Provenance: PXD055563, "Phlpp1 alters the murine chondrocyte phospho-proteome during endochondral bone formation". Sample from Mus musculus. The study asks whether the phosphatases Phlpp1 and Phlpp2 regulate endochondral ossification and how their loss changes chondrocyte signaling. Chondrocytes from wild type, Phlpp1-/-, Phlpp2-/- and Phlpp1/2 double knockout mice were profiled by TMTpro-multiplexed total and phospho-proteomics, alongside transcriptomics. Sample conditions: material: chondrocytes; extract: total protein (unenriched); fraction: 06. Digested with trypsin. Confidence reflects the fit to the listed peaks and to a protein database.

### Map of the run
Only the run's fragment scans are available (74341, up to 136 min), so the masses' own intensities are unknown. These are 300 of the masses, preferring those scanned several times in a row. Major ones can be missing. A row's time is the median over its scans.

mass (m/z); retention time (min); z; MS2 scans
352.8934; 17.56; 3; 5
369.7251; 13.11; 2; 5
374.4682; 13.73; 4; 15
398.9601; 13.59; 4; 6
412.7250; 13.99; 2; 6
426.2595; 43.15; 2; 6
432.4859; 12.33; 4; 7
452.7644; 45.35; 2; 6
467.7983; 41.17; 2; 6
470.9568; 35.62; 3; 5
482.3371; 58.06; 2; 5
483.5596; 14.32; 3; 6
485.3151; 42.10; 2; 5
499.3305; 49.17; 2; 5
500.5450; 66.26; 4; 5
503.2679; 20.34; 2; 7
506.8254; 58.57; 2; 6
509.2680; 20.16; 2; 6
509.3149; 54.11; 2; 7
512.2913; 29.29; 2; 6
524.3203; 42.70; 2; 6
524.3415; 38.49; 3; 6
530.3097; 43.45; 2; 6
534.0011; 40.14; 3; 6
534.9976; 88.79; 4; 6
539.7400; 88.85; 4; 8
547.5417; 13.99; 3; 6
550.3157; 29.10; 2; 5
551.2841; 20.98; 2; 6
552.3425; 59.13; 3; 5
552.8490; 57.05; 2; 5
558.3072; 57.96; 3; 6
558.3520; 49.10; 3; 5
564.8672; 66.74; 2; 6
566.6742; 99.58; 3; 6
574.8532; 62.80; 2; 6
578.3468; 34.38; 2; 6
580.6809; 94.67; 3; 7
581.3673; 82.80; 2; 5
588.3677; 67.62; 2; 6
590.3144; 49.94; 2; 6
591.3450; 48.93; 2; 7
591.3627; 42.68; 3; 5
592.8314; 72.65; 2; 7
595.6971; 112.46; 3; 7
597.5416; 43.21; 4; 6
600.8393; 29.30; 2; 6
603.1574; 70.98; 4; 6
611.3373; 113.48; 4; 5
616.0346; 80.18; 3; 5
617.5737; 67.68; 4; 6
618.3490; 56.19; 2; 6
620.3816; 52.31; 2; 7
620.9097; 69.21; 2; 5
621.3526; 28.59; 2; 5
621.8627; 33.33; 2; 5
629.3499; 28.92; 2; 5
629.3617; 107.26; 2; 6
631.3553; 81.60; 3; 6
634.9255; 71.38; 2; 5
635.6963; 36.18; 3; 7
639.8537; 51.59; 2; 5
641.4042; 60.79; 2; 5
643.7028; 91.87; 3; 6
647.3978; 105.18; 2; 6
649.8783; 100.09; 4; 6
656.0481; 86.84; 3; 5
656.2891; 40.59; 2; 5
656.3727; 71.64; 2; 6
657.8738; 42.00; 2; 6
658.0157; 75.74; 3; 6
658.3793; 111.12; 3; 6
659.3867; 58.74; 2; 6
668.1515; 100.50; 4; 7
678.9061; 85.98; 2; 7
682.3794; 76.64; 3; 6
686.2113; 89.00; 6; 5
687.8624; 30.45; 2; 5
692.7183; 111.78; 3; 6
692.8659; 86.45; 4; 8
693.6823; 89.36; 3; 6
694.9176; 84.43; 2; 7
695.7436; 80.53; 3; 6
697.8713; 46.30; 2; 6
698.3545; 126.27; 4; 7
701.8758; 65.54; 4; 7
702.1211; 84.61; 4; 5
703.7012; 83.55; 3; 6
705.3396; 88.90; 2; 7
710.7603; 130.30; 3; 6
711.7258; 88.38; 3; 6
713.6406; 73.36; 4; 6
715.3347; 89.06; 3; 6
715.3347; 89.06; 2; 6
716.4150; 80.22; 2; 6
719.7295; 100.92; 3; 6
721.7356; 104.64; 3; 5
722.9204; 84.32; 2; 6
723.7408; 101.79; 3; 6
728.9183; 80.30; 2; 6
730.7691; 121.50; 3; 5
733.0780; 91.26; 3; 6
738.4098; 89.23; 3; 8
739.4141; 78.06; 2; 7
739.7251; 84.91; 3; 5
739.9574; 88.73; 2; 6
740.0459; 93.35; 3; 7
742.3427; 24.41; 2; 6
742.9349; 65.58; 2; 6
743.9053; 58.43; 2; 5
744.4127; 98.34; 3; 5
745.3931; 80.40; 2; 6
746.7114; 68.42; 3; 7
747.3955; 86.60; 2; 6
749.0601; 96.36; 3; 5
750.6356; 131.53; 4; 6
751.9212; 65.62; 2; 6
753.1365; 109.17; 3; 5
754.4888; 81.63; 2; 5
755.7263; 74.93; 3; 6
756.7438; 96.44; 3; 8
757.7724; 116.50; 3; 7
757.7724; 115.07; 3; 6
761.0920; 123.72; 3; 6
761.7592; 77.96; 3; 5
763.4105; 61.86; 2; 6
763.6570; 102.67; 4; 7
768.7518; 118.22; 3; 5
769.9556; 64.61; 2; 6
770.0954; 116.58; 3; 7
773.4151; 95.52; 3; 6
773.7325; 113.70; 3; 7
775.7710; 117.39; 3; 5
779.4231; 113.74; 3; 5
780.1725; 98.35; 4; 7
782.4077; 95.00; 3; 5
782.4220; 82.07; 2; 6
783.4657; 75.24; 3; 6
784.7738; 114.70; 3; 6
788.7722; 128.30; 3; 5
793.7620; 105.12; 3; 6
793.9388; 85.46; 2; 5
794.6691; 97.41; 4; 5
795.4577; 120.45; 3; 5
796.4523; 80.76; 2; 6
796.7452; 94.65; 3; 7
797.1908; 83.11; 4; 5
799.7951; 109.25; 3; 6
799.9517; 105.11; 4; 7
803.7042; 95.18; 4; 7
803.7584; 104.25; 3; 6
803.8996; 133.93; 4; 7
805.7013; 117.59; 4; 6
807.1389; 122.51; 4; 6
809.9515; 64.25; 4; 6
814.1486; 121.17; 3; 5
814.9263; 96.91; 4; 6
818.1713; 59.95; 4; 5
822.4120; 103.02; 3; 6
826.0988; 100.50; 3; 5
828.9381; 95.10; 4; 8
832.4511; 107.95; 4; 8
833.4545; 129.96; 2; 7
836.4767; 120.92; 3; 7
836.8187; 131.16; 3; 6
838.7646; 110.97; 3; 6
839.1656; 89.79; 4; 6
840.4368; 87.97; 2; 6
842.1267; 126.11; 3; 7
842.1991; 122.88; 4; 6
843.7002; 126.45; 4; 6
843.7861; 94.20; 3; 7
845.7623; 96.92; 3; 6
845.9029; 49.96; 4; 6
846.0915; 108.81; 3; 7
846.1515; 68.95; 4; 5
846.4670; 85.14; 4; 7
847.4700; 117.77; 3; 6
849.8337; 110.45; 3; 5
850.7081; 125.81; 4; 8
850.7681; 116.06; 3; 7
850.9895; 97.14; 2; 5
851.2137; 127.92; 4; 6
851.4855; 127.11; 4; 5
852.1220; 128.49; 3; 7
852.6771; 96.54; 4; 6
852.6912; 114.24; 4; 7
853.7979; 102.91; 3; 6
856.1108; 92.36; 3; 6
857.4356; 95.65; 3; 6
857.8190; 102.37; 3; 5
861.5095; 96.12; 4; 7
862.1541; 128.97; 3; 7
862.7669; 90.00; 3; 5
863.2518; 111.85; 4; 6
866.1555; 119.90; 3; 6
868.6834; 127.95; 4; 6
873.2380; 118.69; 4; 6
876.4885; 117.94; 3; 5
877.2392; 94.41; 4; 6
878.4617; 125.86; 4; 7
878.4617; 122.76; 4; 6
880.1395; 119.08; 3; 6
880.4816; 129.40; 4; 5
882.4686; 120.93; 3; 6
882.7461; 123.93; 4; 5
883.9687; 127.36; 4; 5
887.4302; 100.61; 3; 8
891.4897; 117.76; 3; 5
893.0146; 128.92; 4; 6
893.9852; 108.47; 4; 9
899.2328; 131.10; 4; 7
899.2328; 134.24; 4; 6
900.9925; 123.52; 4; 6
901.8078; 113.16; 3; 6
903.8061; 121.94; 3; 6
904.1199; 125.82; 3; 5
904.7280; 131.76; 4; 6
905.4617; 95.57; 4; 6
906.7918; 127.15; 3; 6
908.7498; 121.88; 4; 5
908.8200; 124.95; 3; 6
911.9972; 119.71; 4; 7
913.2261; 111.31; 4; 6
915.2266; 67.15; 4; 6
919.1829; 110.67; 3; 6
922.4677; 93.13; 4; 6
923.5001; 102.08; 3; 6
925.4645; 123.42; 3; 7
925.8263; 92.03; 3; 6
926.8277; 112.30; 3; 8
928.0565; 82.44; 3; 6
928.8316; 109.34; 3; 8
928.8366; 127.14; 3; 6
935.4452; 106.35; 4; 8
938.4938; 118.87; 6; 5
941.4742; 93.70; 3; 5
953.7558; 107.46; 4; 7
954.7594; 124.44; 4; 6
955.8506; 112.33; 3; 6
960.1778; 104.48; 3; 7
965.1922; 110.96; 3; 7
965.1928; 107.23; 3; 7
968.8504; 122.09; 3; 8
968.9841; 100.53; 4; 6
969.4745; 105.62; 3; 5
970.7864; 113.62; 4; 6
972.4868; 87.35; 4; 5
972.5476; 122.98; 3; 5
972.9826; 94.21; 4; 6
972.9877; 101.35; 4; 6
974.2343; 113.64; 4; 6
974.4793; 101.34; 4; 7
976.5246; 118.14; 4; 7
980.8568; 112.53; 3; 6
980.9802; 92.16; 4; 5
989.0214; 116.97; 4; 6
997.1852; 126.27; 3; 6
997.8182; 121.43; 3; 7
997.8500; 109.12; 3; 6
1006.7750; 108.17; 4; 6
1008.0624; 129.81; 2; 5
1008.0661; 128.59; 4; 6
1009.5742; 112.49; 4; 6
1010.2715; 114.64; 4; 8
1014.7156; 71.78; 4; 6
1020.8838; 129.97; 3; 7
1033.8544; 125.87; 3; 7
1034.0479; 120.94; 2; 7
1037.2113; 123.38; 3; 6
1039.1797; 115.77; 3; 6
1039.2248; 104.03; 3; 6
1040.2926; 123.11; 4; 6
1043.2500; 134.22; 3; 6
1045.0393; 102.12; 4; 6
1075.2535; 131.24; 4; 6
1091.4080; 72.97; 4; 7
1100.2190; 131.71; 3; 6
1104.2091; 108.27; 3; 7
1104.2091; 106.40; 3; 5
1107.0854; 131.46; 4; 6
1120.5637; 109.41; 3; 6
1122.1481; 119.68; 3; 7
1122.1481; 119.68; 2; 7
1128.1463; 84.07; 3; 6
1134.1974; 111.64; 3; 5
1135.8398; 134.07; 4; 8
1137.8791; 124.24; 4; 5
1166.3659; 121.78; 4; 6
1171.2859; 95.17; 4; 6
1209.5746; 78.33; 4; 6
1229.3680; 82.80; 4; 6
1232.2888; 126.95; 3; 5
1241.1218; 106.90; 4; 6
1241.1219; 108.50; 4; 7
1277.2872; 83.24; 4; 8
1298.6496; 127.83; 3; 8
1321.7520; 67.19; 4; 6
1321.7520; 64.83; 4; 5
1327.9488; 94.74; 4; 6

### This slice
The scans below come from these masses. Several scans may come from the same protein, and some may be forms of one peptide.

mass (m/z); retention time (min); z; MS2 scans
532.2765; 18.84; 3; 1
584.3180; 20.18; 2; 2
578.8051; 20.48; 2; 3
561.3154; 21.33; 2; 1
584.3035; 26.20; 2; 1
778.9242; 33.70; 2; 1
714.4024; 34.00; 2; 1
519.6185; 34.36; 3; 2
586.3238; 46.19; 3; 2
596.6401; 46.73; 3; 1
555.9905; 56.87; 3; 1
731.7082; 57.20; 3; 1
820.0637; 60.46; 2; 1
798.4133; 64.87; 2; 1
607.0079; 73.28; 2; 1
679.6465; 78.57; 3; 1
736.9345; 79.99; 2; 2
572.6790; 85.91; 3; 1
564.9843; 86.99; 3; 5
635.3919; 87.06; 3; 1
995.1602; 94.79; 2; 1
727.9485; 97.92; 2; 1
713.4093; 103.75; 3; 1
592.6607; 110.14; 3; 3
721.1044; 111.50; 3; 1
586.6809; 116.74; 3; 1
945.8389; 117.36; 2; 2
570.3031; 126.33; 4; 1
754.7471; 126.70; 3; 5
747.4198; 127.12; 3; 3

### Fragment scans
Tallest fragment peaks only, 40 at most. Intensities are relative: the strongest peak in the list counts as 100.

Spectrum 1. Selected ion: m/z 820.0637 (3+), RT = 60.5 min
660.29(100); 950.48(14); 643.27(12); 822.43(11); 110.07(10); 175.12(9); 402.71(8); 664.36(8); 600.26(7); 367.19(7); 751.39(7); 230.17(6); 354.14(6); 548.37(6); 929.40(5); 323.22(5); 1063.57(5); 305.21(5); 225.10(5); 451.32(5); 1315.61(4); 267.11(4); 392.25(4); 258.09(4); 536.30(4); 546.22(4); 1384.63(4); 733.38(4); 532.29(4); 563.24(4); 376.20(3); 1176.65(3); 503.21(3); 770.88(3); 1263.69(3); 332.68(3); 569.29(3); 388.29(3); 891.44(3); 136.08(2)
What each peak is:
y1 +R	175.12
y4 +PC(cam)M	563.24
y5 +P	660.29
y8 +PGD	929.40
b1 +(tmtpro)-S	392.25
b3 +SG	536.30
b4 +Q	664.36
b5 +S	751.39
b6 +A	822.43
b7 +Q	950.48
b8 +L	1063.57
b9 +L	1176.65
b10 +S	1263.69
y4-17	546.22
y5-17	643.27
b5-18	733.38
b15-17^2	891.44
internal SH	225.10
internal PC(cam)	258.09
internal HE	267.11
internal SHE	354.14
immonium H	110.07
cleaved tag	305.21
Candidates, best first:
- (tmtpro)-SSGQSAQLLSHEPGDPPC(cam)MR	0.99
From: Nuclear pore complex protein Nup93 (Nup93, Q8BJ71)

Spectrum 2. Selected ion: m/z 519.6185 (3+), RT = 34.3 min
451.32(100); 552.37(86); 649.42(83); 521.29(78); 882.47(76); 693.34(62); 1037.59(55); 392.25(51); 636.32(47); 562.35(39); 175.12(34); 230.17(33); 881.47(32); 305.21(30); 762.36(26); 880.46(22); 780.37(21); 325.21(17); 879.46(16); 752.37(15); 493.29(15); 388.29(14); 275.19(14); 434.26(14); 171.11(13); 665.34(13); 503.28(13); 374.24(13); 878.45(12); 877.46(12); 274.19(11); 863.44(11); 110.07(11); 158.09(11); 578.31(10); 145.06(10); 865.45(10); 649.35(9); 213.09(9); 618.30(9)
What each peak is:
y1 +K(tmtpro)	451.32
b1 +(tmtpro)-E	434.26
b2 +S	521.29
b3 +Q	649.35
b2-18	503.28
a2	493.29
cleaved tag	305.21
Candidates, best first:
- (tmtpro)-ESQSPDSAK(tmtpro)	0.95
From: a variant or close relative of Sorbin and SH3 domain-containing protein 2 (Sorbs2, Q3UTJ2)

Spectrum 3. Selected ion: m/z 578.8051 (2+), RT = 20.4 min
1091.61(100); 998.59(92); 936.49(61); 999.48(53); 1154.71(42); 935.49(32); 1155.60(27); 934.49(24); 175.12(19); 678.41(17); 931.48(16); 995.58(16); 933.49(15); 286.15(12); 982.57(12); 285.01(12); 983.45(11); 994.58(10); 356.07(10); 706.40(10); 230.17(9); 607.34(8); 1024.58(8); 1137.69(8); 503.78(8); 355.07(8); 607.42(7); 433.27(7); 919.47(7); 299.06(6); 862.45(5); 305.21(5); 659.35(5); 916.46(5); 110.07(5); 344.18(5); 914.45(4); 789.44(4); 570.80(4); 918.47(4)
What each peak is:
y1 +R	175.12
b1 +(tmtpro)-Q	433.27
b3 +SS	607.34
b4 +V	706.40
y2-17	286.15
y6-64	659.35
b5-64	789.44
a4	678.41
prec	1155.60
cleaved tag	305.21
Candidates, best first:
- (tmtpro)-QSSVM(ox)QR picked at isotope +1	0.45
- (tmtpro)-QSSVM(ox)Q(deam)R	0.05
- anything else	0.50
Either deamidation, or the instrument picked a heavier isotope.
From: Nuclear pore complex protein Nup160 (Nup160, Q9Z0W3), if the peptide is right

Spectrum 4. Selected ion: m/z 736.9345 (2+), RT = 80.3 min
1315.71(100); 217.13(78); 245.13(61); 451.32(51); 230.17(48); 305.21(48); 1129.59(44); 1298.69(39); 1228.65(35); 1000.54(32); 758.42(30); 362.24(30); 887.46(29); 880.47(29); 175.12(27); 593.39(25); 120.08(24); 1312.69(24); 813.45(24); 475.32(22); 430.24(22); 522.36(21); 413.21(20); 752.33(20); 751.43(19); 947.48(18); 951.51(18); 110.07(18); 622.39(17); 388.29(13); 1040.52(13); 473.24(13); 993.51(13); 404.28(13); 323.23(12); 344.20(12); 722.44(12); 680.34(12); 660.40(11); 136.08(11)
What each peak is:
y1 +K(tmtpro)	451.32
y2 +A	522.36
y3 +A	593.39
y4 +E	722.44
b1 +(tmtpro)-G	362.24
b2 +L	475.32
b3 +F	622.39
b4 +E	751.43
b5 +E	880.47
b6 +A	951.51
immonium F	120.08
cleaved tag	305.21
Candidates, best first:
- (tmtpro)-GLFEEAAK(tmtpro)	0.99
From: Nuclear pore complex protein Nup93 (Nup93, Q8BJ71)

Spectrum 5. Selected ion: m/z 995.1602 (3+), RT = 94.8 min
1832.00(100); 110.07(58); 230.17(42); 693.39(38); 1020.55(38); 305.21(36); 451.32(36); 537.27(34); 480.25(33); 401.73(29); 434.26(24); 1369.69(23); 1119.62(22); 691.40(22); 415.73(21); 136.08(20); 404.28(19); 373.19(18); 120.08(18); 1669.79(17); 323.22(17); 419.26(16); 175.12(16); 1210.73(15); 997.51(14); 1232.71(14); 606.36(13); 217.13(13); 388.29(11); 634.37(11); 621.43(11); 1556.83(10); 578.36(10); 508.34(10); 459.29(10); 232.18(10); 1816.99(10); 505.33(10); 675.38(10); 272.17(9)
What each peak is:
y1 +R	175.12
y2 +P	272.17
y8	997.51
y11 +PFQ	1369.69
y15	1669.79
b2 +(tmtpro)-PG	459.29
b3 +F	606.36
b4 +S	693.39
b5^2 +H	415.73
b6^2 +E	480.25
b7^2 +N	537.27
b4-18	675.38
a3	578.36
internal PFQ	373.19
immonium H	110.07
immonium F	120.08
immonium Y	136.08
cleaved tag	305.21
Candidates, best first:
- (tmtpro)-PGFSHENIQGGGEPFQALYNYTPR	0.90
From: Sorbin and SH3 domain-containing protein 2 (Sorbs2, Q3UTJ2)

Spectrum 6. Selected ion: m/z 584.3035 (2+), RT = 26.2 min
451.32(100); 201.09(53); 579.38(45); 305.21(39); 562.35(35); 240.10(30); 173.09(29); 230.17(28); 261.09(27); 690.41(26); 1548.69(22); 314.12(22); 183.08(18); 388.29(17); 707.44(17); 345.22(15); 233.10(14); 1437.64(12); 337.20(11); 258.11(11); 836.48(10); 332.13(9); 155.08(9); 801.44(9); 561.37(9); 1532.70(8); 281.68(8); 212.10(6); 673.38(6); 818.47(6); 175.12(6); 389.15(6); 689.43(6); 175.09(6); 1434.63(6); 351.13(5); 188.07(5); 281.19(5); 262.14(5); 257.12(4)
What each peak is:
y1 +K(tmtpro)	451.32
y5	707.44
y6 +E	836.48
b2 +(ac)-M(ox)A	261.09
b3 +A	332.13
y5-17	690.41
y6-18	818.47
b3-18	314.12
a2	233.10
internal AAGG	257.12
cleaved tag	305.21
Candidates, best first:
- (ac)-M(ox)AAEAAGGK(tmtpro)	0.60
- anything else	0.40
From: Exocyst complex component 4 (Exoc4, O35382), if the peptide is right

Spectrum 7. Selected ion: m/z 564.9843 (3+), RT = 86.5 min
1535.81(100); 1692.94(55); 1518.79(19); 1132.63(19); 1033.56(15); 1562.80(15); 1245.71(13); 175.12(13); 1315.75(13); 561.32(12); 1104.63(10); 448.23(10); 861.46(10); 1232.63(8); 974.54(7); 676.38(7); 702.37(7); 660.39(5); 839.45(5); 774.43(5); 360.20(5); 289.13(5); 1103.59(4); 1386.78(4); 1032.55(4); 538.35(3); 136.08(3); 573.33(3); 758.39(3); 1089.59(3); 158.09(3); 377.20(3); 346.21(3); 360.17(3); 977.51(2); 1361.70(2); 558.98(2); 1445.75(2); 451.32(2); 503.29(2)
What each peak is:
y1 +R	175.12
y3 +AM	377.20
y4 +A	448.23
y5 +L	561.32
y6 +V	660.39
y7 +N	774.43
y8 +S	861.46
y9 +L	974.54
y10 +E	1103.59
y11 +E	1232.63
b3^2 +(tmtpro)-REE	360.20
b6 +LSN	1033.56
b7 +V	1132.63
b8 +L	1245.71
y1-17	158.09
y2-17	289.13
y3-17	360.17
b2-17	573.33
b3-17	702.37
a7	1104.63
prec-18^3	558.98
prec	1692.94
Candidates, best first:
- (tmtpro)-REELSNVLAAMR	0.99
From: Large ribosomal subunit protein eL36 (Rpl36, P47964)

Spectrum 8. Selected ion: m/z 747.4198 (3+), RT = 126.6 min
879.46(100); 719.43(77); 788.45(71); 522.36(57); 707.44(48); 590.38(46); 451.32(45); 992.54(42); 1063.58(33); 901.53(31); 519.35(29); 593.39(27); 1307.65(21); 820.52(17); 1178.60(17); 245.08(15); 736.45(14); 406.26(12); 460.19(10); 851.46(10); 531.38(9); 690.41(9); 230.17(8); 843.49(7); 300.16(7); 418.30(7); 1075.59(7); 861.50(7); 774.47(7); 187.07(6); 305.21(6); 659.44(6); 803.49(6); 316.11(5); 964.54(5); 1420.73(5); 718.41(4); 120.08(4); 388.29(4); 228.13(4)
What each peak is:
y1 +K(tmtpro)	451.32
y2 +A	522.36
y3 +A	593.39
y4 +N	707.44
y5 +I	820.52
b1 +(tmtpro)-T	406.26
b2 +I	519.35
b3 +A	590.38
b4 +E	719.43
b5 +C(cam)	879.46
b6 +L	992.54
b7 +A	1063.58
b8 +D	1178.60
b9 +E	1307.65
b10 +L	1420.73
y4-17	690.41
y5-17	803.49
a5	851.46
a6	964.54
internal AD	187.07
internal IN	228.13
internal DE	245.08
internal LAD	300.16
internal ADE	316.11
internal C(cam)LAD	460.19
cleaved tag	305.21
Candidates, best first:
- (tmtpro)-TIAEC(cam)LADELINAAK(tmtpro)	0.99
From: Small ribosomal subunit protein uS7 (Rps5, P97461)

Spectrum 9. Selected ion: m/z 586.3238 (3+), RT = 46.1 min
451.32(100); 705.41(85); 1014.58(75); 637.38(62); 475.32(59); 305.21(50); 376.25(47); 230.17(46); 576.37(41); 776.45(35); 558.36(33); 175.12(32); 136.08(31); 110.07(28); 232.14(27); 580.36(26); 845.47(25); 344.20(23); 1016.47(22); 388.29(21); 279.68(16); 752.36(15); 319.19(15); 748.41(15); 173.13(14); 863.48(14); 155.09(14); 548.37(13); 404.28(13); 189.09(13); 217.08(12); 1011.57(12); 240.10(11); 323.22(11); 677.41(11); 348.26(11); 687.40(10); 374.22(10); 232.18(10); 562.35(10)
What each peak is:
y1 +K(tmtpro)	451.32
y2 +E	580.36
y3 +G	637.38
y3^2	319.19
b1 +(tmtpro)-A	376.25
b2 +V	475.32
b3 +T	576.37
b4 +E	705.41
b5 +A	776.45
b6 +S	863.48
y2-18	562.35
y4-17	748.41
y4-18^2	374.22
b3-18	558.36
b4-18	687.40
b6-18	845.47
a1	348.26
a3	548.37
a4	677.41
internal SE-28	189.09
internal SE	217.08
cleaved tag	305.21
Candidates, best first:
- (tmtpro)-AVTEASEQGEK(tmtpro)	0.99
From: EH domain-binding protein 1 (Ehbp1, Q69ZW3)

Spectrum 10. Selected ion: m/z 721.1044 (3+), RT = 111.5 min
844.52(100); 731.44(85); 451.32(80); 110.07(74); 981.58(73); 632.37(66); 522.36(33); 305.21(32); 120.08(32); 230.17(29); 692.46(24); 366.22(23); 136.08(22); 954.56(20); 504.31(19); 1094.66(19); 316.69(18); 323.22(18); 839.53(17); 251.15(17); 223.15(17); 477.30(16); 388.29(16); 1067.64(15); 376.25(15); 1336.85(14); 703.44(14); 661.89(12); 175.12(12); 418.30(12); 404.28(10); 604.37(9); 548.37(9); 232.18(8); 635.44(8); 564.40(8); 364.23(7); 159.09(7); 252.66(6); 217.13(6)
What each peak is:
y1 +K(tmtpro)	451.32
y2 +A	522.36
y3 +L	635.44
y4 +G	692.46
y5 +F	839.53
y6 +D	954.56
y7 +I	1067.64
b1 +(tmtpro)-A	376.25
b2 +Q	504.31
b3 +Q	632.37
b4 +V	731.44
b5 +I	844.52
b6 +H	981.58
b7 +I	1094.66
b8^2 +I	604.37
b9^2 +D	661.89
a4	703.44
internal IH-28	223.15
internal IH	251.15
internal IHI	364.23
immonium H	110.07
immonium F	120.08
cleaved tag	305.21
Candidates, best first:
- (tmtpro)-AQQVIHIIDFGLAK(tmtpro)	0.99
From: Casein kinase I isoform gamma-3 (Csnk1g3, Q8C4X2)

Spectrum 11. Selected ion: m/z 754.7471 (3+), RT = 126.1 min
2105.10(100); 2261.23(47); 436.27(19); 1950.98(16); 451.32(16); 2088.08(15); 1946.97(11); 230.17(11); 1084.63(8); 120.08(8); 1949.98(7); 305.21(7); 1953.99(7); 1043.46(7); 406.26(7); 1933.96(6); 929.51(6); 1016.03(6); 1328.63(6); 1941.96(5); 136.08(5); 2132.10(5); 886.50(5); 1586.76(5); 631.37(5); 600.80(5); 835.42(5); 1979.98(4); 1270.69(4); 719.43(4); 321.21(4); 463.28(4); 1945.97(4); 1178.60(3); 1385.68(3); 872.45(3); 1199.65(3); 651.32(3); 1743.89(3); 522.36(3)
What each peak is: nothing assigned
Candidates, best first: no confident match

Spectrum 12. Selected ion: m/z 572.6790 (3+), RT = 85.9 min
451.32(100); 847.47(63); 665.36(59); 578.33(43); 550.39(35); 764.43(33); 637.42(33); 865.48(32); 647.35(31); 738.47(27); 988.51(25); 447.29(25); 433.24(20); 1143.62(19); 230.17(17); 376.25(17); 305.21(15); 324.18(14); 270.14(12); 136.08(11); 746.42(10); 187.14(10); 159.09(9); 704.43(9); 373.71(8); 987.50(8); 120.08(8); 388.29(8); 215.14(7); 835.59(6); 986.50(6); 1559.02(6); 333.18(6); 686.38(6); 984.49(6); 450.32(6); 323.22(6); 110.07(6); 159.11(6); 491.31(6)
What each peak is:
y1 +K(tmtpro)	451.32
y2 +V	550.39
y3 +S	637.42
y4 +T	738.47
b1 +(tmtpro)-A	376.25
b2 +A	447.29
b3 +M	578.33
b4 +S	665.36
b5 +V	764.43
b6 +T	865.48
b4-18	647.35
b5-18	746.42
b6-18	847.47
internal TL-28	187.14
internal TL	215.14
cleaved tag	305.21
Candidates, best first:
- (tmtpro)-AAMSVTLTSVK(tmtpro)	0.99
From: Sorbin and SH3 domain-containing protein 2 (Sorbs2, Q3UTJ2)

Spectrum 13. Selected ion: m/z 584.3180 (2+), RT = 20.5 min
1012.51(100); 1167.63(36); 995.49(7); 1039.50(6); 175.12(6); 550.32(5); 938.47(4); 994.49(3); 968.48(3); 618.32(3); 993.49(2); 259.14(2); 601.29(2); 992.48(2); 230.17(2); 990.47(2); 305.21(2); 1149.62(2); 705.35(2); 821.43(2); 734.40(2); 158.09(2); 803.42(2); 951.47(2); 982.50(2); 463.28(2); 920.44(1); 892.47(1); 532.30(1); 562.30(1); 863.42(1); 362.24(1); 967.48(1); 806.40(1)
What each peak is:
y1 +R	175.12
y6	618.32
y7 +S	705.35
y8 +T	806.40
b1 +(tmtpro)-G	362.24
b2 +T	463.28
b3 +S	550.32
b5 +PS	734.40
b6 +S	821.43
b7 +A	892.47
y1-17	158.09
y2-17	259.14
y6-17	601.29
b3-18	532.30
b6-18	803.42
prec	1167.63
cleaved tag	305.21
Candidates, best first:
- (tmtpro)-GTSPSSATR	0.99
From: Nuclear pore complex protein Nup93 (Nup93, Q8BJ71)

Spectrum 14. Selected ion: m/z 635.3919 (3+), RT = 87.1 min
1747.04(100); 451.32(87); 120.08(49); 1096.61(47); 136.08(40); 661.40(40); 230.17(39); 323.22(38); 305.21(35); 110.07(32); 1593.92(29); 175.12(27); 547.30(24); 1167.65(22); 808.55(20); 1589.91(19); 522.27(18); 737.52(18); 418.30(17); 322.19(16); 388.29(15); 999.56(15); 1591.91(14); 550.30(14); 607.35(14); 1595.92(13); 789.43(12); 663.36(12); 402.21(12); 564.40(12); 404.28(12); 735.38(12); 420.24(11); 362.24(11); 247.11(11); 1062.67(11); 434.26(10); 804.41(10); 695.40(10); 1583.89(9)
What each peak is:
y1 +R	175.12
y2 +F	322.19
y5 +GAP	547.30
y7 +LE	789.43
y9 +PL	999.56
y10 +P	1096.61
y11 +A	1167.65
b1 +(tmtpro)-K(tmtpro)	737.52
b2 +A	808.55
y3-17	402.21
immonium F	120.08
cleaved tag	305.21
Candidates, best first:
- (tmtpro)-K(tmtpro)APPLLEGAPFR	0.99
From: Transcription initiation factor TFIID subunit 6 (Taf6, Q62311)

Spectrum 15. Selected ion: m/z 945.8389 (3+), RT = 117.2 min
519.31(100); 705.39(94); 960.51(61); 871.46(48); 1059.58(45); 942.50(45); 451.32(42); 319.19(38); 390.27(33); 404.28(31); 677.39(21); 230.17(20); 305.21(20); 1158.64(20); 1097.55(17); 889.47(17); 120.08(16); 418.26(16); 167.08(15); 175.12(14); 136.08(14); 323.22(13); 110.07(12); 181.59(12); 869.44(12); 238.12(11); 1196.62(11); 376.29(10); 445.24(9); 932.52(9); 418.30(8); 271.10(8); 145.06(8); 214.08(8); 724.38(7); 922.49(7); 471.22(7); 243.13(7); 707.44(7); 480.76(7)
What each peak is: nothing assigned
Candidates, best first: unknown

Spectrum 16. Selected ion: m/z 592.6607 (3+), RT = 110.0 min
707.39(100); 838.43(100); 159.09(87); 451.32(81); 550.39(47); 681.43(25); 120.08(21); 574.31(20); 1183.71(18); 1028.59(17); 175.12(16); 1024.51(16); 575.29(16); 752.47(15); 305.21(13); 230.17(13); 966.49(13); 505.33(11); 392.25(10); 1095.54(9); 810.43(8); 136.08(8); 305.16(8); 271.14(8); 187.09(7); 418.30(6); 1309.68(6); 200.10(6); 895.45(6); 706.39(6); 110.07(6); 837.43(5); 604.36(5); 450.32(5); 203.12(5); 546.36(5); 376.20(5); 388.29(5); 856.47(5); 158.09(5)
What each peak is:
y1 +K(tmtpro)	451.32
y2 +V	550.39
y3 +M	681.43
y4 +A	752.47
b1 +(tmtpro)-S	392.25
b2 +I	505.33
b4 +SD	707.39
b5 +M	838.43
b6 +W	1024.51
b7 +A	1095.54
a5	810.43
immonium W	159.09
cleaved tag	305.21
Candidates, best first:
- (tmtpro)-SISDMWAMVK(tmtpro)	0.99
From: Nuclear pore complex protein Nup93 (Nup93, Q8BJ71)

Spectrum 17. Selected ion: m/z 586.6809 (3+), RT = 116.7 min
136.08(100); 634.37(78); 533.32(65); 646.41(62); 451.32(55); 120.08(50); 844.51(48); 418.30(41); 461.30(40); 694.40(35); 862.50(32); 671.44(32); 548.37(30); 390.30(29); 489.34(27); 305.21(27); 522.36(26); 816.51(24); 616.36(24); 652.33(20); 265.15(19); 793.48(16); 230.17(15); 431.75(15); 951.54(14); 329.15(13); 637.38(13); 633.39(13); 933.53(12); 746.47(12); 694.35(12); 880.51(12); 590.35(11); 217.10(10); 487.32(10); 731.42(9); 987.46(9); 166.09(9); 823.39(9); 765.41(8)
What each peak is:
y1 +K(tmtpro)	451.32
y2 +A	522.36
y3 +D	637.38
y4 +G	694.40
b1 +(tmtpro)-L	418.30
b2 +D	533.32
b3 +L	646.41
b4 +F	793.48
b5 +S	880.51
b6 +A	951.54
b5-18	862.50
b6-18	933.53
a1	390.30
immonium F	120.08
cleaved tag	305.21
Candidates, best first:
- (tmtpro)-LDLFSALGDAK(tmtpro)	0.99
From: Macoilin (Maco1, Q7TQE6)

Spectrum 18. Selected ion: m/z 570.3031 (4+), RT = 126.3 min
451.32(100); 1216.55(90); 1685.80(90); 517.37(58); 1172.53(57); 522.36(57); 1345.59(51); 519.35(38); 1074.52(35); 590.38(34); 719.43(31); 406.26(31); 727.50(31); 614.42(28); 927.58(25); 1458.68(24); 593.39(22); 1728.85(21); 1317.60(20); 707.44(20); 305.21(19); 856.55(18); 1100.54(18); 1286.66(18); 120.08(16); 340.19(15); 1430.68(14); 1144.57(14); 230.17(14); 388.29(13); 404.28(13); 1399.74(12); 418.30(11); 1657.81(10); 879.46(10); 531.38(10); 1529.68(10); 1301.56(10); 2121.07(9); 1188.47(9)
Compared with scan 8, the neutral mass is about 37.95 Da heavier. The peaks in common include that scan's b2, b3, b4, b5, y1, y2, y3 and y4. Moved by the same mass: that scan's b8 to 1216.55, b9 to 1345.59, b10 to 1458.68.
What each peak is:
y1 +K(tmtpro)	451.32
y2 +A	522.36
y3 +A	593.39
y4 +N	707.44
y9	1286.66
y10 +L	1399.74
b1 +(tmtpro)-T	406.26
b2 +I	519.35
b3 +A	590.38
b4 +E	719.43
b5 +C(cam)	879.46
b8 +LAD(ca)	1216.55
b9 +E	1345.59
b10 +L	1458.68
b12 +IN	1685.80
a9	1317.60
a10	1430.68
a12	1657.81
cleaved tag	305.21
Candidates, best first:
- (tmtpro)-TIAEC(cam)LADELINAAK(tmtpro) with a calcium ion in place of two protons (+37.947 Da) (unlocalised)	0.90
From: Small ribosomal subunit protein uS7 (Rps5, P97461)

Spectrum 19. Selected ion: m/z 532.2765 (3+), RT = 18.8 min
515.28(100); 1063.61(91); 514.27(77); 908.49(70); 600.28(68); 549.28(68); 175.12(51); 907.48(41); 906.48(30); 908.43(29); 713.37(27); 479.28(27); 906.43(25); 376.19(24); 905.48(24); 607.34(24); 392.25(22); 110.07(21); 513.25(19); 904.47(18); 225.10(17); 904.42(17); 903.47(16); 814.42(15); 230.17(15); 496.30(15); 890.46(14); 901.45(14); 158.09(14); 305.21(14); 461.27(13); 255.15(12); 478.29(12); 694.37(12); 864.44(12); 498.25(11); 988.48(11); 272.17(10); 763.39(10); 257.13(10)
What each peak is:
y1 +R	175.12
y3 +SN	376.19
y4 +H	513.25
y4^2	257.13
y5 +S	600.28
y6 +L	713.37
y7 +T	814.42
y8 +S	901.45
y9 +S	988.48
b1 +(tmtpro)-S	392.25
b2 +S	479.28
b3 +Q	607.34
b4 +S	694.37
y1-17	158.09
b2-18	461.27
b5-18	763.39
b6-18	864.44
immonium H	110.07
cleaved tag	305.21
Candidates, best first:
- (tmtpro)-SSQSSTLSHSNR	0.99
From: Plakophilin-1 (Pkp1, P97350)

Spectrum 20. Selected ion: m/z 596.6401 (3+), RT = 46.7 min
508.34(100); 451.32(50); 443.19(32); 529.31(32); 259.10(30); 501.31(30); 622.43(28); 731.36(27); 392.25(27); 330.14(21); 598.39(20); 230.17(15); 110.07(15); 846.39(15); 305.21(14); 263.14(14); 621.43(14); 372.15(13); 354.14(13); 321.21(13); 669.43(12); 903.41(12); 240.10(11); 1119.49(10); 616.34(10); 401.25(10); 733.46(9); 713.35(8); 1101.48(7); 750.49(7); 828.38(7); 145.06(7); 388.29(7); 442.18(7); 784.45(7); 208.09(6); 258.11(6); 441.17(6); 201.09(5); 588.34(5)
What each peak is:
y1 +K(tmtpro)	451.32
y2 +F	598.39
y3 +A	669.43
y4 +D	784.45
b1 +(tmtpro)-S	392.25
b2 +H	529.31
b3 +S	616.34
b4 +D	731.36
b5 +N(deam)	846.39
b6 +G	903.41
b8 +TD	1119.49
b4-18	713.35
b5-18	828.38
b8-18	1101.48
a2	501.31
a3	588.34
immonium H	110.07
cleaved tag	305.21
Candidates, best first:
- (tmtpro)-SHSDN(deam)GTDAFK(tmtpro)	0.99
From: Sorbin and SH3 domain-containing protein 2 (Sorbs2, Q3UTJ2)

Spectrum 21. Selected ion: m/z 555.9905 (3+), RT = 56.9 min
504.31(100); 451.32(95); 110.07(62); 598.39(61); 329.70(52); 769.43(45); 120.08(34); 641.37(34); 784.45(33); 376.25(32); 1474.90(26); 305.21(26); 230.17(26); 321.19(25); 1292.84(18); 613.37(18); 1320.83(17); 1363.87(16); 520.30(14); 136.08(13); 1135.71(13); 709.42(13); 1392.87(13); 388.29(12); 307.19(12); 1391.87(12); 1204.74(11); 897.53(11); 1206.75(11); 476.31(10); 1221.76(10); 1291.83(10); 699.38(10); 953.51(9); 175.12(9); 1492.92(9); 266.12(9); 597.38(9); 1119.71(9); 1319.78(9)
What each peak is:
y1 +K(tmtpro)	451.32
y2 +F	598.39
y4 +GE	784.45
y5 +L	897.53
b1 +(tmtpro)-A	376.25
b2 +Q	504.31
b3 +H	641.37
b3^2	321.19
b4 +Q	769.43
y3-18	709.42
a2	476.31
a3	613.37
internal QH	266.12
immonium H	110.07
immonium F	120.08
cleaved tag	305.21
Candidates, best first:
- (tmtpro)-AQHQLGEFK(tmtpro)	0.99
From: Nuclear pore complex protein Nup93 (Nup93, Q8BJ71)

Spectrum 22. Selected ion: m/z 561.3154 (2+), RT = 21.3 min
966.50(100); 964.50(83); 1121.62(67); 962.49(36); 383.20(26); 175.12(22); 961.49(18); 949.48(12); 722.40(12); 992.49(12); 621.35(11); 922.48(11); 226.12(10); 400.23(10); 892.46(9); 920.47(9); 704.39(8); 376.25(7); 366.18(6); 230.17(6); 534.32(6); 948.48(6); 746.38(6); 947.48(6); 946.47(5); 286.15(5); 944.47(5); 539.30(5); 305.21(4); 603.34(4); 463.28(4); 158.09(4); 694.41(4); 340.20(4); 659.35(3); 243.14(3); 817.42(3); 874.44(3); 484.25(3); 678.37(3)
What each peak is:
y1 +R	175.12
y3 +PQ	400.23
y6 +AST	659.35
y7 +S	746.38
b1 +(tmtpro)-A	376.25
b2 +S	463.28
b3 +A	534.32
b4 +S	621.35
b5 +T	722.40
y1-17	158.09
y2-17	286.15
y3-17	383.20
y4-17	484.25
b4-18	603.34
b5-18	704.39
a5	694.41
prec	1121.62
cleaved tag	305.21
Candidates, best first:
- (tmtpro)-ASASTPQR	0.99
From: Tyrosine-protein kinase transmembrane receptor ROR2 (Ror2, Q9Z138)

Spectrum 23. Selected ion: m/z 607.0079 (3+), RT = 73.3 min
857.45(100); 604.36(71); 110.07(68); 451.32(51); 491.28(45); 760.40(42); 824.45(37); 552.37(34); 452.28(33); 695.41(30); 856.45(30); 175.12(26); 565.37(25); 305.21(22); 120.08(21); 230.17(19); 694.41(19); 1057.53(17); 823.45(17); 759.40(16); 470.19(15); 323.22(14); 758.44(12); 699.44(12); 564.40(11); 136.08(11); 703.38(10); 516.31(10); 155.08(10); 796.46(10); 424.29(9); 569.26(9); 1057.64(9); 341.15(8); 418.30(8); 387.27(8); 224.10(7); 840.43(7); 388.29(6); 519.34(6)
What each peak is:
y1 +K(tmtpro)	451.32
y2 +T	552.37
y3 +F	699.44
b2 +(tmtpro)-AD	491.28
b3 +L	604.36
b5 +PG	758.44
immonium F	120.08
cleaved tag	305.21
Candidates, best first:
- (tmtpro)-ADLPGSSSTFTK(tmtpro)	0.99
From: Sorbin and SH3 domain-containing protein 2 (Sorbs2, Q3UTJ2)
Probable co-eluting peptide: (tmtpro)-FLEEHPGGEEVLR (3+), giving y1 175.12, y3 387.27, y4 516.31, b2 565.37, b3 694.41, y7 759.40, b4 823.45, y8 856.45

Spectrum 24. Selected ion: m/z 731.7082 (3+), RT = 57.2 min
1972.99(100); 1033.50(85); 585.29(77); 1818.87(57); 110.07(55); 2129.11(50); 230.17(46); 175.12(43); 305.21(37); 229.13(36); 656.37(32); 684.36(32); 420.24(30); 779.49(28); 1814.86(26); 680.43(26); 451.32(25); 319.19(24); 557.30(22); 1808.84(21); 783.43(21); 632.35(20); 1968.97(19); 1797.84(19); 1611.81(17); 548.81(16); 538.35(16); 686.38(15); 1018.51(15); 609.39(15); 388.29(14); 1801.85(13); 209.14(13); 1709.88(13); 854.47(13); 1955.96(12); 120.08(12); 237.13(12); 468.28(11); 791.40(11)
What each peak is:
y1 +R	175.12
b1 +(tmtpro)-D	420.24
b4^2 +EK(tmtpro)D	548.81
b9	1611.81
y5-64	632.35
y9-64	1033.50
y12-64	1709.88
immonium F	120.08
cleaved tag	305.21
Candidates, best first:
- (tmtpro)-DEK(tmtpro)DSQGENM(ox)FLR	0.90
From: Nuclear pore complex protein Nup93 (Nup93, Q8BJ71)

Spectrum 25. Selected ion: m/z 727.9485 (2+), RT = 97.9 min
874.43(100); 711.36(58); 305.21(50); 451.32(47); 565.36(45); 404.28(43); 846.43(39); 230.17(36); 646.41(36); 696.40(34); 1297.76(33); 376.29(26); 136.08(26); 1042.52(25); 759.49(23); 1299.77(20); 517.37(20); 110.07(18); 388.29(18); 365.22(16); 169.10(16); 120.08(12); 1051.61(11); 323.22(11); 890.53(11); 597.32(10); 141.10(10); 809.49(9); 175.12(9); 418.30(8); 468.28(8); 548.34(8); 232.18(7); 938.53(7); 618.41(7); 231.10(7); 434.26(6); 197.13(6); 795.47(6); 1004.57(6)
What each peak is:
y1 +K(tmtpro)	451.32
y2 +N	565.36
y3 +M	696.40
y4 +L	809.49
y5 +E	938.53
y6 +L	1051.61
b1 +(tmtpro)-V	404.28
b2 +L	517.37
b3 +E	646.41
b4 +L	759.49
b5 +M	890.53
b6 +N	1004.57
y2-17	548.34
a1	376.29
a3	618.41
cleaved tag	305.21
Candidates, best first:
- (tmtpro)-VLELMNK(tmtpro)	0.99
From: Nuclear pore complex protein Nup93 (Nup93, Q8BJ71)
Probable co-eluting peptide: (tmtpro)-YEGGYPALTEVMNK(tmtpro) (3+), giving b2 597.32, b4 711.36, y4 795.47, b5 874.43, b7 1042.52

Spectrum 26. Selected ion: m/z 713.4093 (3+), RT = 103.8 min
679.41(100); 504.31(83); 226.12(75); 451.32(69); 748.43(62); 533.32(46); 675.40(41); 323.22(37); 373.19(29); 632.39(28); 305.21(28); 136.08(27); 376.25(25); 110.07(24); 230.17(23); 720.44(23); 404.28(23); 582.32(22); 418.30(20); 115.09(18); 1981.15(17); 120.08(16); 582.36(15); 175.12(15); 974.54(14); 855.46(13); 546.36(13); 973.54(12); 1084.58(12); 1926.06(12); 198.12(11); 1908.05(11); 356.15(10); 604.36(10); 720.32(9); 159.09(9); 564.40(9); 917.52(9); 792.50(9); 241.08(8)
What each peak is:
y1 +K(tmtpro)	451.32
y2 +M	582.36
y3 +P	679.41
y4 +I	792.50
b1 +(tmtpro)-A	376.25
b2 +Q	504.31
b4 +PF	748.43
b6 +PQ	973.54
a4	720.44
internal QPF	373.19
immonium F	120.08
cleaved tag	305.21
b6 iso1	974.54
Candidates, best first:
- (tmtpro)-AQPFPQPQFIPMK(tmtpro) picked at isotope +1	0.99
From: Tyrosine-protein kinase transmembrane receptor ROR2 (Ror2, Q9Z138)

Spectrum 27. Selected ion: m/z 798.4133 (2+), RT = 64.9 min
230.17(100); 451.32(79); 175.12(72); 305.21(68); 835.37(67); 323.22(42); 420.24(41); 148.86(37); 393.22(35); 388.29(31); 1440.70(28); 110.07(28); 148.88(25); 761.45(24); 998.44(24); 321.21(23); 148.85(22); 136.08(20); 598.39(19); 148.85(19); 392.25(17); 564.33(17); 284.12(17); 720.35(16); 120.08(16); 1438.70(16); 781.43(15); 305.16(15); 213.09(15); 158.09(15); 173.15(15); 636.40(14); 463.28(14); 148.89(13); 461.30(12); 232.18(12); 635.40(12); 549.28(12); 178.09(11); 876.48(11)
What each peak is:
y1 +K(tmtpro)	451.32
y2 +F	598.39
y3 +Y	761.45
y4 +D	876.48
b1 +(tmtpro)-D	420.24
b2 +E	549.28
b4 +GN	720.35
b5 +D	835.37
b6 +Y	998.44
a1	392.25
immonium F	120.08
immonium Y	136.08
cleaved tag	305.21
Candidates, best first:
- (tmtpro)-DEGNDYFK(tmtpro)	0.99
From: Tetratricopeptide repeat protein 4 (Ttc4, Q8R3H9)

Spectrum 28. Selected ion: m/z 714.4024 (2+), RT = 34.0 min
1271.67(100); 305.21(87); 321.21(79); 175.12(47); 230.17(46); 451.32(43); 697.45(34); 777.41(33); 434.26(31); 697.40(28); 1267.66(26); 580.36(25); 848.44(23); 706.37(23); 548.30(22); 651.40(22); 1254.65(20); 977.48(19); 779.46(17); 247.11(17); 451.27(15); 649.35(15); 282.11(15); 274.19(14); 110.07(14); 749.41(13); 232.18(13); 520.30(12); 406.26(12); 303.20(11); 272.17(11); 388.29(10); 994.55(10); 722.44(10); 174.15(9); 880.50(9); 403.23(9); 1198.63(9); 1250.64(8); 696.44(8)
What each peak is:
y1 +K(tmtpro)	451.32
y2 +E	580.36
y3 +A	651.40
y4 +A	722.44
y5 +G	779.46
y6 +T	880.50
y7 +N	994.55
b1 +(tmtpro)-E	434.26
b2 +N	548.30
b3 +T	649.35
b4 +G	706.37
b5 +A	777.41
b6 +A	848.44
b7 +E	977.48
a1	406.26
a2	520.30
a5	749.41
cleaved tag	305.21
Candidates, best first:
- (tmtpro)-ENTGAAEK(tmtpro)	0.99
From: Insulin-like growth factor 2 mRNA-binding protein 3 (Igf2bp3, Q9CPN8)

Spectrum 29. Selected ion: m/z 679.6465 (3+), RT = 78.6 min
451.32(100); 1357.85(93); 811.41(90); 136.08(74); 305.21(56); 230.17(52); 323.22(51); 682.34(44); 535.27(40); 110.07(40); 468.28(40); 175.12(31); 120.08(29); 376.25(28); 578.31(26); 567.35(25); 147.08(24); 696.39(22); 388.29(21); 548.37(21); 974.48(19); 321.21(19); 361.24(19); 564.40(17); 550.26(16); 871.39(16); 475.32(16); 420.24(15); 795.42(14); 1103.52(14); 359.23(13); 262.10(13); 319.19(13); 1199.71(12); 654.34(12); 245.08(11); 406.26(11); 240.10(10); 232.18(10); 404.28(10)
What each peak is:
y1 +Q	147.08
y2 +D	262.10
b1 +(tmtpro)-Y	468.28
b2 +V	567.35
b3 +E	696.39
b4 +D	811.41
b5 +Y	974.48
b6 +E	1103.52
y2-17	245.08
immonium Y	136.08
cleaved tag	305.21
Candidates, best first:
- (tmtpro)-YVEDYEQGLSGETDQ	0.99
From: P2X purinoceptor (P2rx4, Q9Z257)
Probable co-eluting peptide: (tmtpro)-DDFLQQNGYTPYDR (3+), giving y1 175.12, b2 535.27, y4 550.26, b3 682.34, b4 795.42, y7 871.39

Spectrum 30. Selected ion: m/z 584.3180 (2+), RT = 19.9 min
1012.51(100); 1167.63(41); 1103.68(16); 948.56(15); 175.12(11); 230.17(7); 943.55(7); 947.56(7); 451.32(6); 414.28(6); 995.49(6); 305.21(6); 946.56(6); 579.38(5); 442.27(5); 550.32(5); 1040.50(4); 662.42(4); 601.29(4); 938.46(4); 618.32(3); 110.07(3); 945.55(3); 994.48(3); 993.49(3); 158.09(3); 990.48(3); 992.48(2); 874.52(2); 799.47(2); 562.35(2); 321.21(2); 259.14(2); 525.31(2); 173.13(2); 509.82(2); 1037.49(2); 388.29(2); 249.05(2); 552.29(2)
What each peak is:
y1 +R	175.12
y6	618.32
b3 +(tmtpro)-GTS	550.32
y1-17	158.09
y2-17	259.14
y6-17	601.29
prec	1167.63
cleaved tag	305.21
Candidates, best first:
- (tmtpro)-GTSPSSATR	0.50
- anything else	0.50
From: Nuclear pore complex protein Nup93 (Nup93, Q8BJ71), if the peptide is right

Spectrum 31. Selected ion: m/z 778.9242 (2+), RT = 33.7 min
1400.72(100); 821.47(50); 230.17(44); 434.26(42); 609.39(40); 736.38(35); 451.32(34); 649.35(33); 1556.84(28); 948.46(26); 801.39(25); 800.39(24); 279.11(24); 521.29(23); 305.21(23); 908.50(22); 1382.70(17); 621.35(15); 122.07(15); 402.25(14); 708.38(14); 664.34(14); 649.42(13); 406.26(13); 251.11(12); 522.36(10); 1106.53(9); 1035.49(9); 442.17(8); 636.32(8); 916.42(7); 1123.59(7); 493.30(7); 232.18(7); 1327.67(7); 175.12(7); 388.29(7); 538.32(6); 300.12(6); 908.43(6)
Same neutral mass as scan 2, at another charge. Recurring here: scan 2's b1, b2, b3 and y1.
What each peak is:
y1 +K(tmtpro)	451.32
y2 +A	522.36
y3 +S	609.39
y5 +PD	821.47
y6 +S	908.50
y8 +SQ	1123.59
b1 +(tmtpro)-E	434.26
b2 +S	521.29
b3 +Q	649.35
b4 +S	736.38
b6 +PD	948.46
b7 +S	1035.49
b8 +A	1106.53
a1	406.26
a2	493.30
a3	621.35
a4	708.38
prec	1556.84
internal SPD	300.12
cleaved tag	305.21
Candidates, best first:
- (tmtpro)-ESQSPDSAK(tmtpro)	0.99
From: a variant or close relative of Sorbin and SH3 domain-containing protein 2 (Sorbs2, Q3UTJ2)

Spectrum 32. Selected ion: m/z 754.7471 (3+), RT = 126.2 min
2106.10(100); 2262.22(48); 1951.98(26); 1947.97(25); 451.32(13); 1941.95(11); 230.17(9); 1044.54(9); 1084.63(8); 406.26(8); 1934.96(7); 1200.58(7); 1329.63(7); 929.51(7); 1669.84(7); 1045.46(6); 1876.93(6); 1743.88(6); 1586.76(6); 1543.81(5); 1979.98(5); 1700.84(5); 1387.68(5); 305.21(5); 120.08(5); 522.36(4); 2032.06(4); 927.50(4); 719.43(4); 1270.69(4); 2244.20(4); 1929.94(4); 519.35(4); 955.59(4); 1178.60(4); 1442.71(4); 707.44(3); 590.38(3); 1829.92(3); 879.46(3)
Relative to scan 8, this peptide measures about 21.98 Da heavier. The peaks in common include that scan's b2, b3, b4, b5, b8, y1, y2 and y4. Shifted by that mass: that scan's b9 to 1329.63, b10 to 1442.71.
What each peak is:
y1 +K(tmtpro)	451.32
y2 +A	522.36
y4 +NA	707.44
y7 +E(na)LI	1084.63
y9 +AD	1270.69
y11 +C(cam)L	1543.81
y13 +AE	1743.88
b1 +(tmtpro)-T	406.26
b2 +I	519.35
b3 +A	590.38
b4 +E	719.43
b5 +C(cam)	879.46
b8 +LAD	1178.60
b9 +E(na)	1329.63
b10 +L	1442.71
b12 +IN	1669.84
prec	2262.22
cleaved tag	305.21
Candidates, best first:
- (tmtpro)-TIAEC(cam)LADELINAAK(tmtpro) + a sodium ion in place of a proton (+21.982 Da) (site open)	0.90
From: Small ribosomal subunit protein uS7 (Rps5, P97461)

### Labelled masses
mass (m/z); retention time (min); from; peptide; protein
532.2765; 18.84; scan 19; (tmtpro)-SSQSSTLSHSNR; Pkp1
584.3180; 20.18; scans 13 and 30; (tmtpro)-GTSPSSATR; Nup93
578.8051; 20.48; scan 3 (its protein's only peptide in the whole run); (tmtpro)-QSSVM(ox)QR picked at isotope +1 (only a guess); Nup160, if the peptide is right (rests on one peptide)
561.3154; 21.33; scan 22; (tmtpro)-ASASTPQR; Ror2
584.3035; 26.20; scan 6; (ac)-M(ox)AAEAAGGK(tmtpro) (uncertain); Exoc4, if the peptide is right
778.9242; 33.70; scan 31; (tmtpro)-ESQSPDSAK(tmtpro); a variant or close relative of Sorbs2
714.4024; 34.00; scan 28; (tmtpro)-ENTGAAEK(tmtpro); Igf2bp3
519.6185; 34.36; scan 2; (tmtpro)-ESQSPDSAK(tmtpro); a variant or close relative of Sorbs2
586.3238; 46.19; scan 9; (tmtpro)-AVTEASEQGEK(tmtpro); Ehbp1
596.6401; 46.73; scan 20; (tmtpro)-SHSDN(deam)GTDAFK(tmtpro); Sorbs2
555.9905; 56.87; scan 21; (tmtpro)-AQHQLGEFK(tmtpro); Nup93
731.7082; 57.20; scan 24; (tmtpro)-DEK(tmtpro)DSQGENM(ox)FLR; Nup93
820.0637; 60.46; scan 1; (tmtpro)-SSGQSAQLLSHEPGDPPC(cam)MR; Nup93
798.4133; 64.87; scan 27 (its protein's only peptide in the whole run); (tmtpro)-DEGNDYFK(tmtpro); Ttc4 (rests on one peptide)
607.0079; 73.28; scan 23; (tmtpro)-ADLPGSSSTFTK(tmtpro); Sorbs2
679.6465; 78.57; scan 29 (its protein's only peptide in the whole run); (tmtpro)-YVEDYEQGLSGETDQ; P2rx4 (rests on one peptide)
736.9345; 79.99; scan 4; (tmtpro)-GLFEEAAK(tmtpro); Nup93
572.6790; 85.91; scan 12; (tmtpro)-AAMSVTLTSVK(tmtpro); Sorbs2
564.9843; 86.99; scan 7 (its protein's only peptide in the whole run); (tmtpro)-REELSNVLAAMR; Rpl36 (rests on one peptide)
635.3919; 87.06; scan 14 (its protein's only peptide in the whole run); (tmtpro)-K(tmtpro)APPLLEGAPFR; Taf6 (rests on one peptide)
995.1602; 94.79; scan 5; (tmtpro)-PGFSHENIQGGGEPFQALYNYTPR; Sorbs2
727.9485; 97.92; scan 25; (tmtpro)-VLELMNK(tmtpro); Nup93
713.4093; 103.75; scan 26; (tmtpro)-AQPFPQPQFIPMK(tmtpro) picked at isotope +1; Ror2
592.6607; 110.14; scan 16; (tmtpro)-SISDMWAMVK(tmtpro); Nup93
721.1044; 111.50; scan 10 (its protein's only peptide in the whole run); (tmtpro)-AQQVIHIIDFGLAK(tmtpro); Csnk1g3 (rests on one peptide)
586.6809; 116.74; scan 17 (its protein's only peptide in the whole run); (tmtpro)-LDLFSALGDAK(tmtpro); Maco1 (rests on one peptide)
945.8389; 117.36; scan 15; unlabelled; -
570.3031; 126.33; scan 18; (tmtpro)-TIAEC(cam)LADELINAAK(tmtpro) + a calcium ion in place of two protons (+37.947 Da) (site open); Rps5
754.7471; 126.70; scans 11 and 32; (tmtpro)-TIAEC(cam)LADELINAAK(tmtpro) and a sodium ion in place of a proton (+21.982 Da), position not fixed by the fragments; Rps5
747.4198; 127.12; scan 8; (tmtpro)-TIAEC(cam)LADELINAAK(tmtpro); Rps5

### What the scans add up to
- Scans 1, 4, 13, 16, 21, 24 and 25: 7 peptides of Nuclear pore complex protein Nup93 (Nup93, Q8BJ71). These scans cover residues 219-228, 341-349, 505-524, 556-568, 620-627, 638-644 and 765-773 of its 819 residues. Scan 30 may belong here too.
- Scans 2, 5, 12, 20, 23 and 31: 5 peptides of Sorbin and SH3 domain-containing protein 2 (Sorbs2, Q3UTJ2) or of its close relatives.
- Scans 22 and 26: 2 peptides of Tyrosine-protein kinase transmembrane receptor ROR2 (Ror2, Q9Z138). These scans cover residues 434-441 and 793-805 of its 944 residues.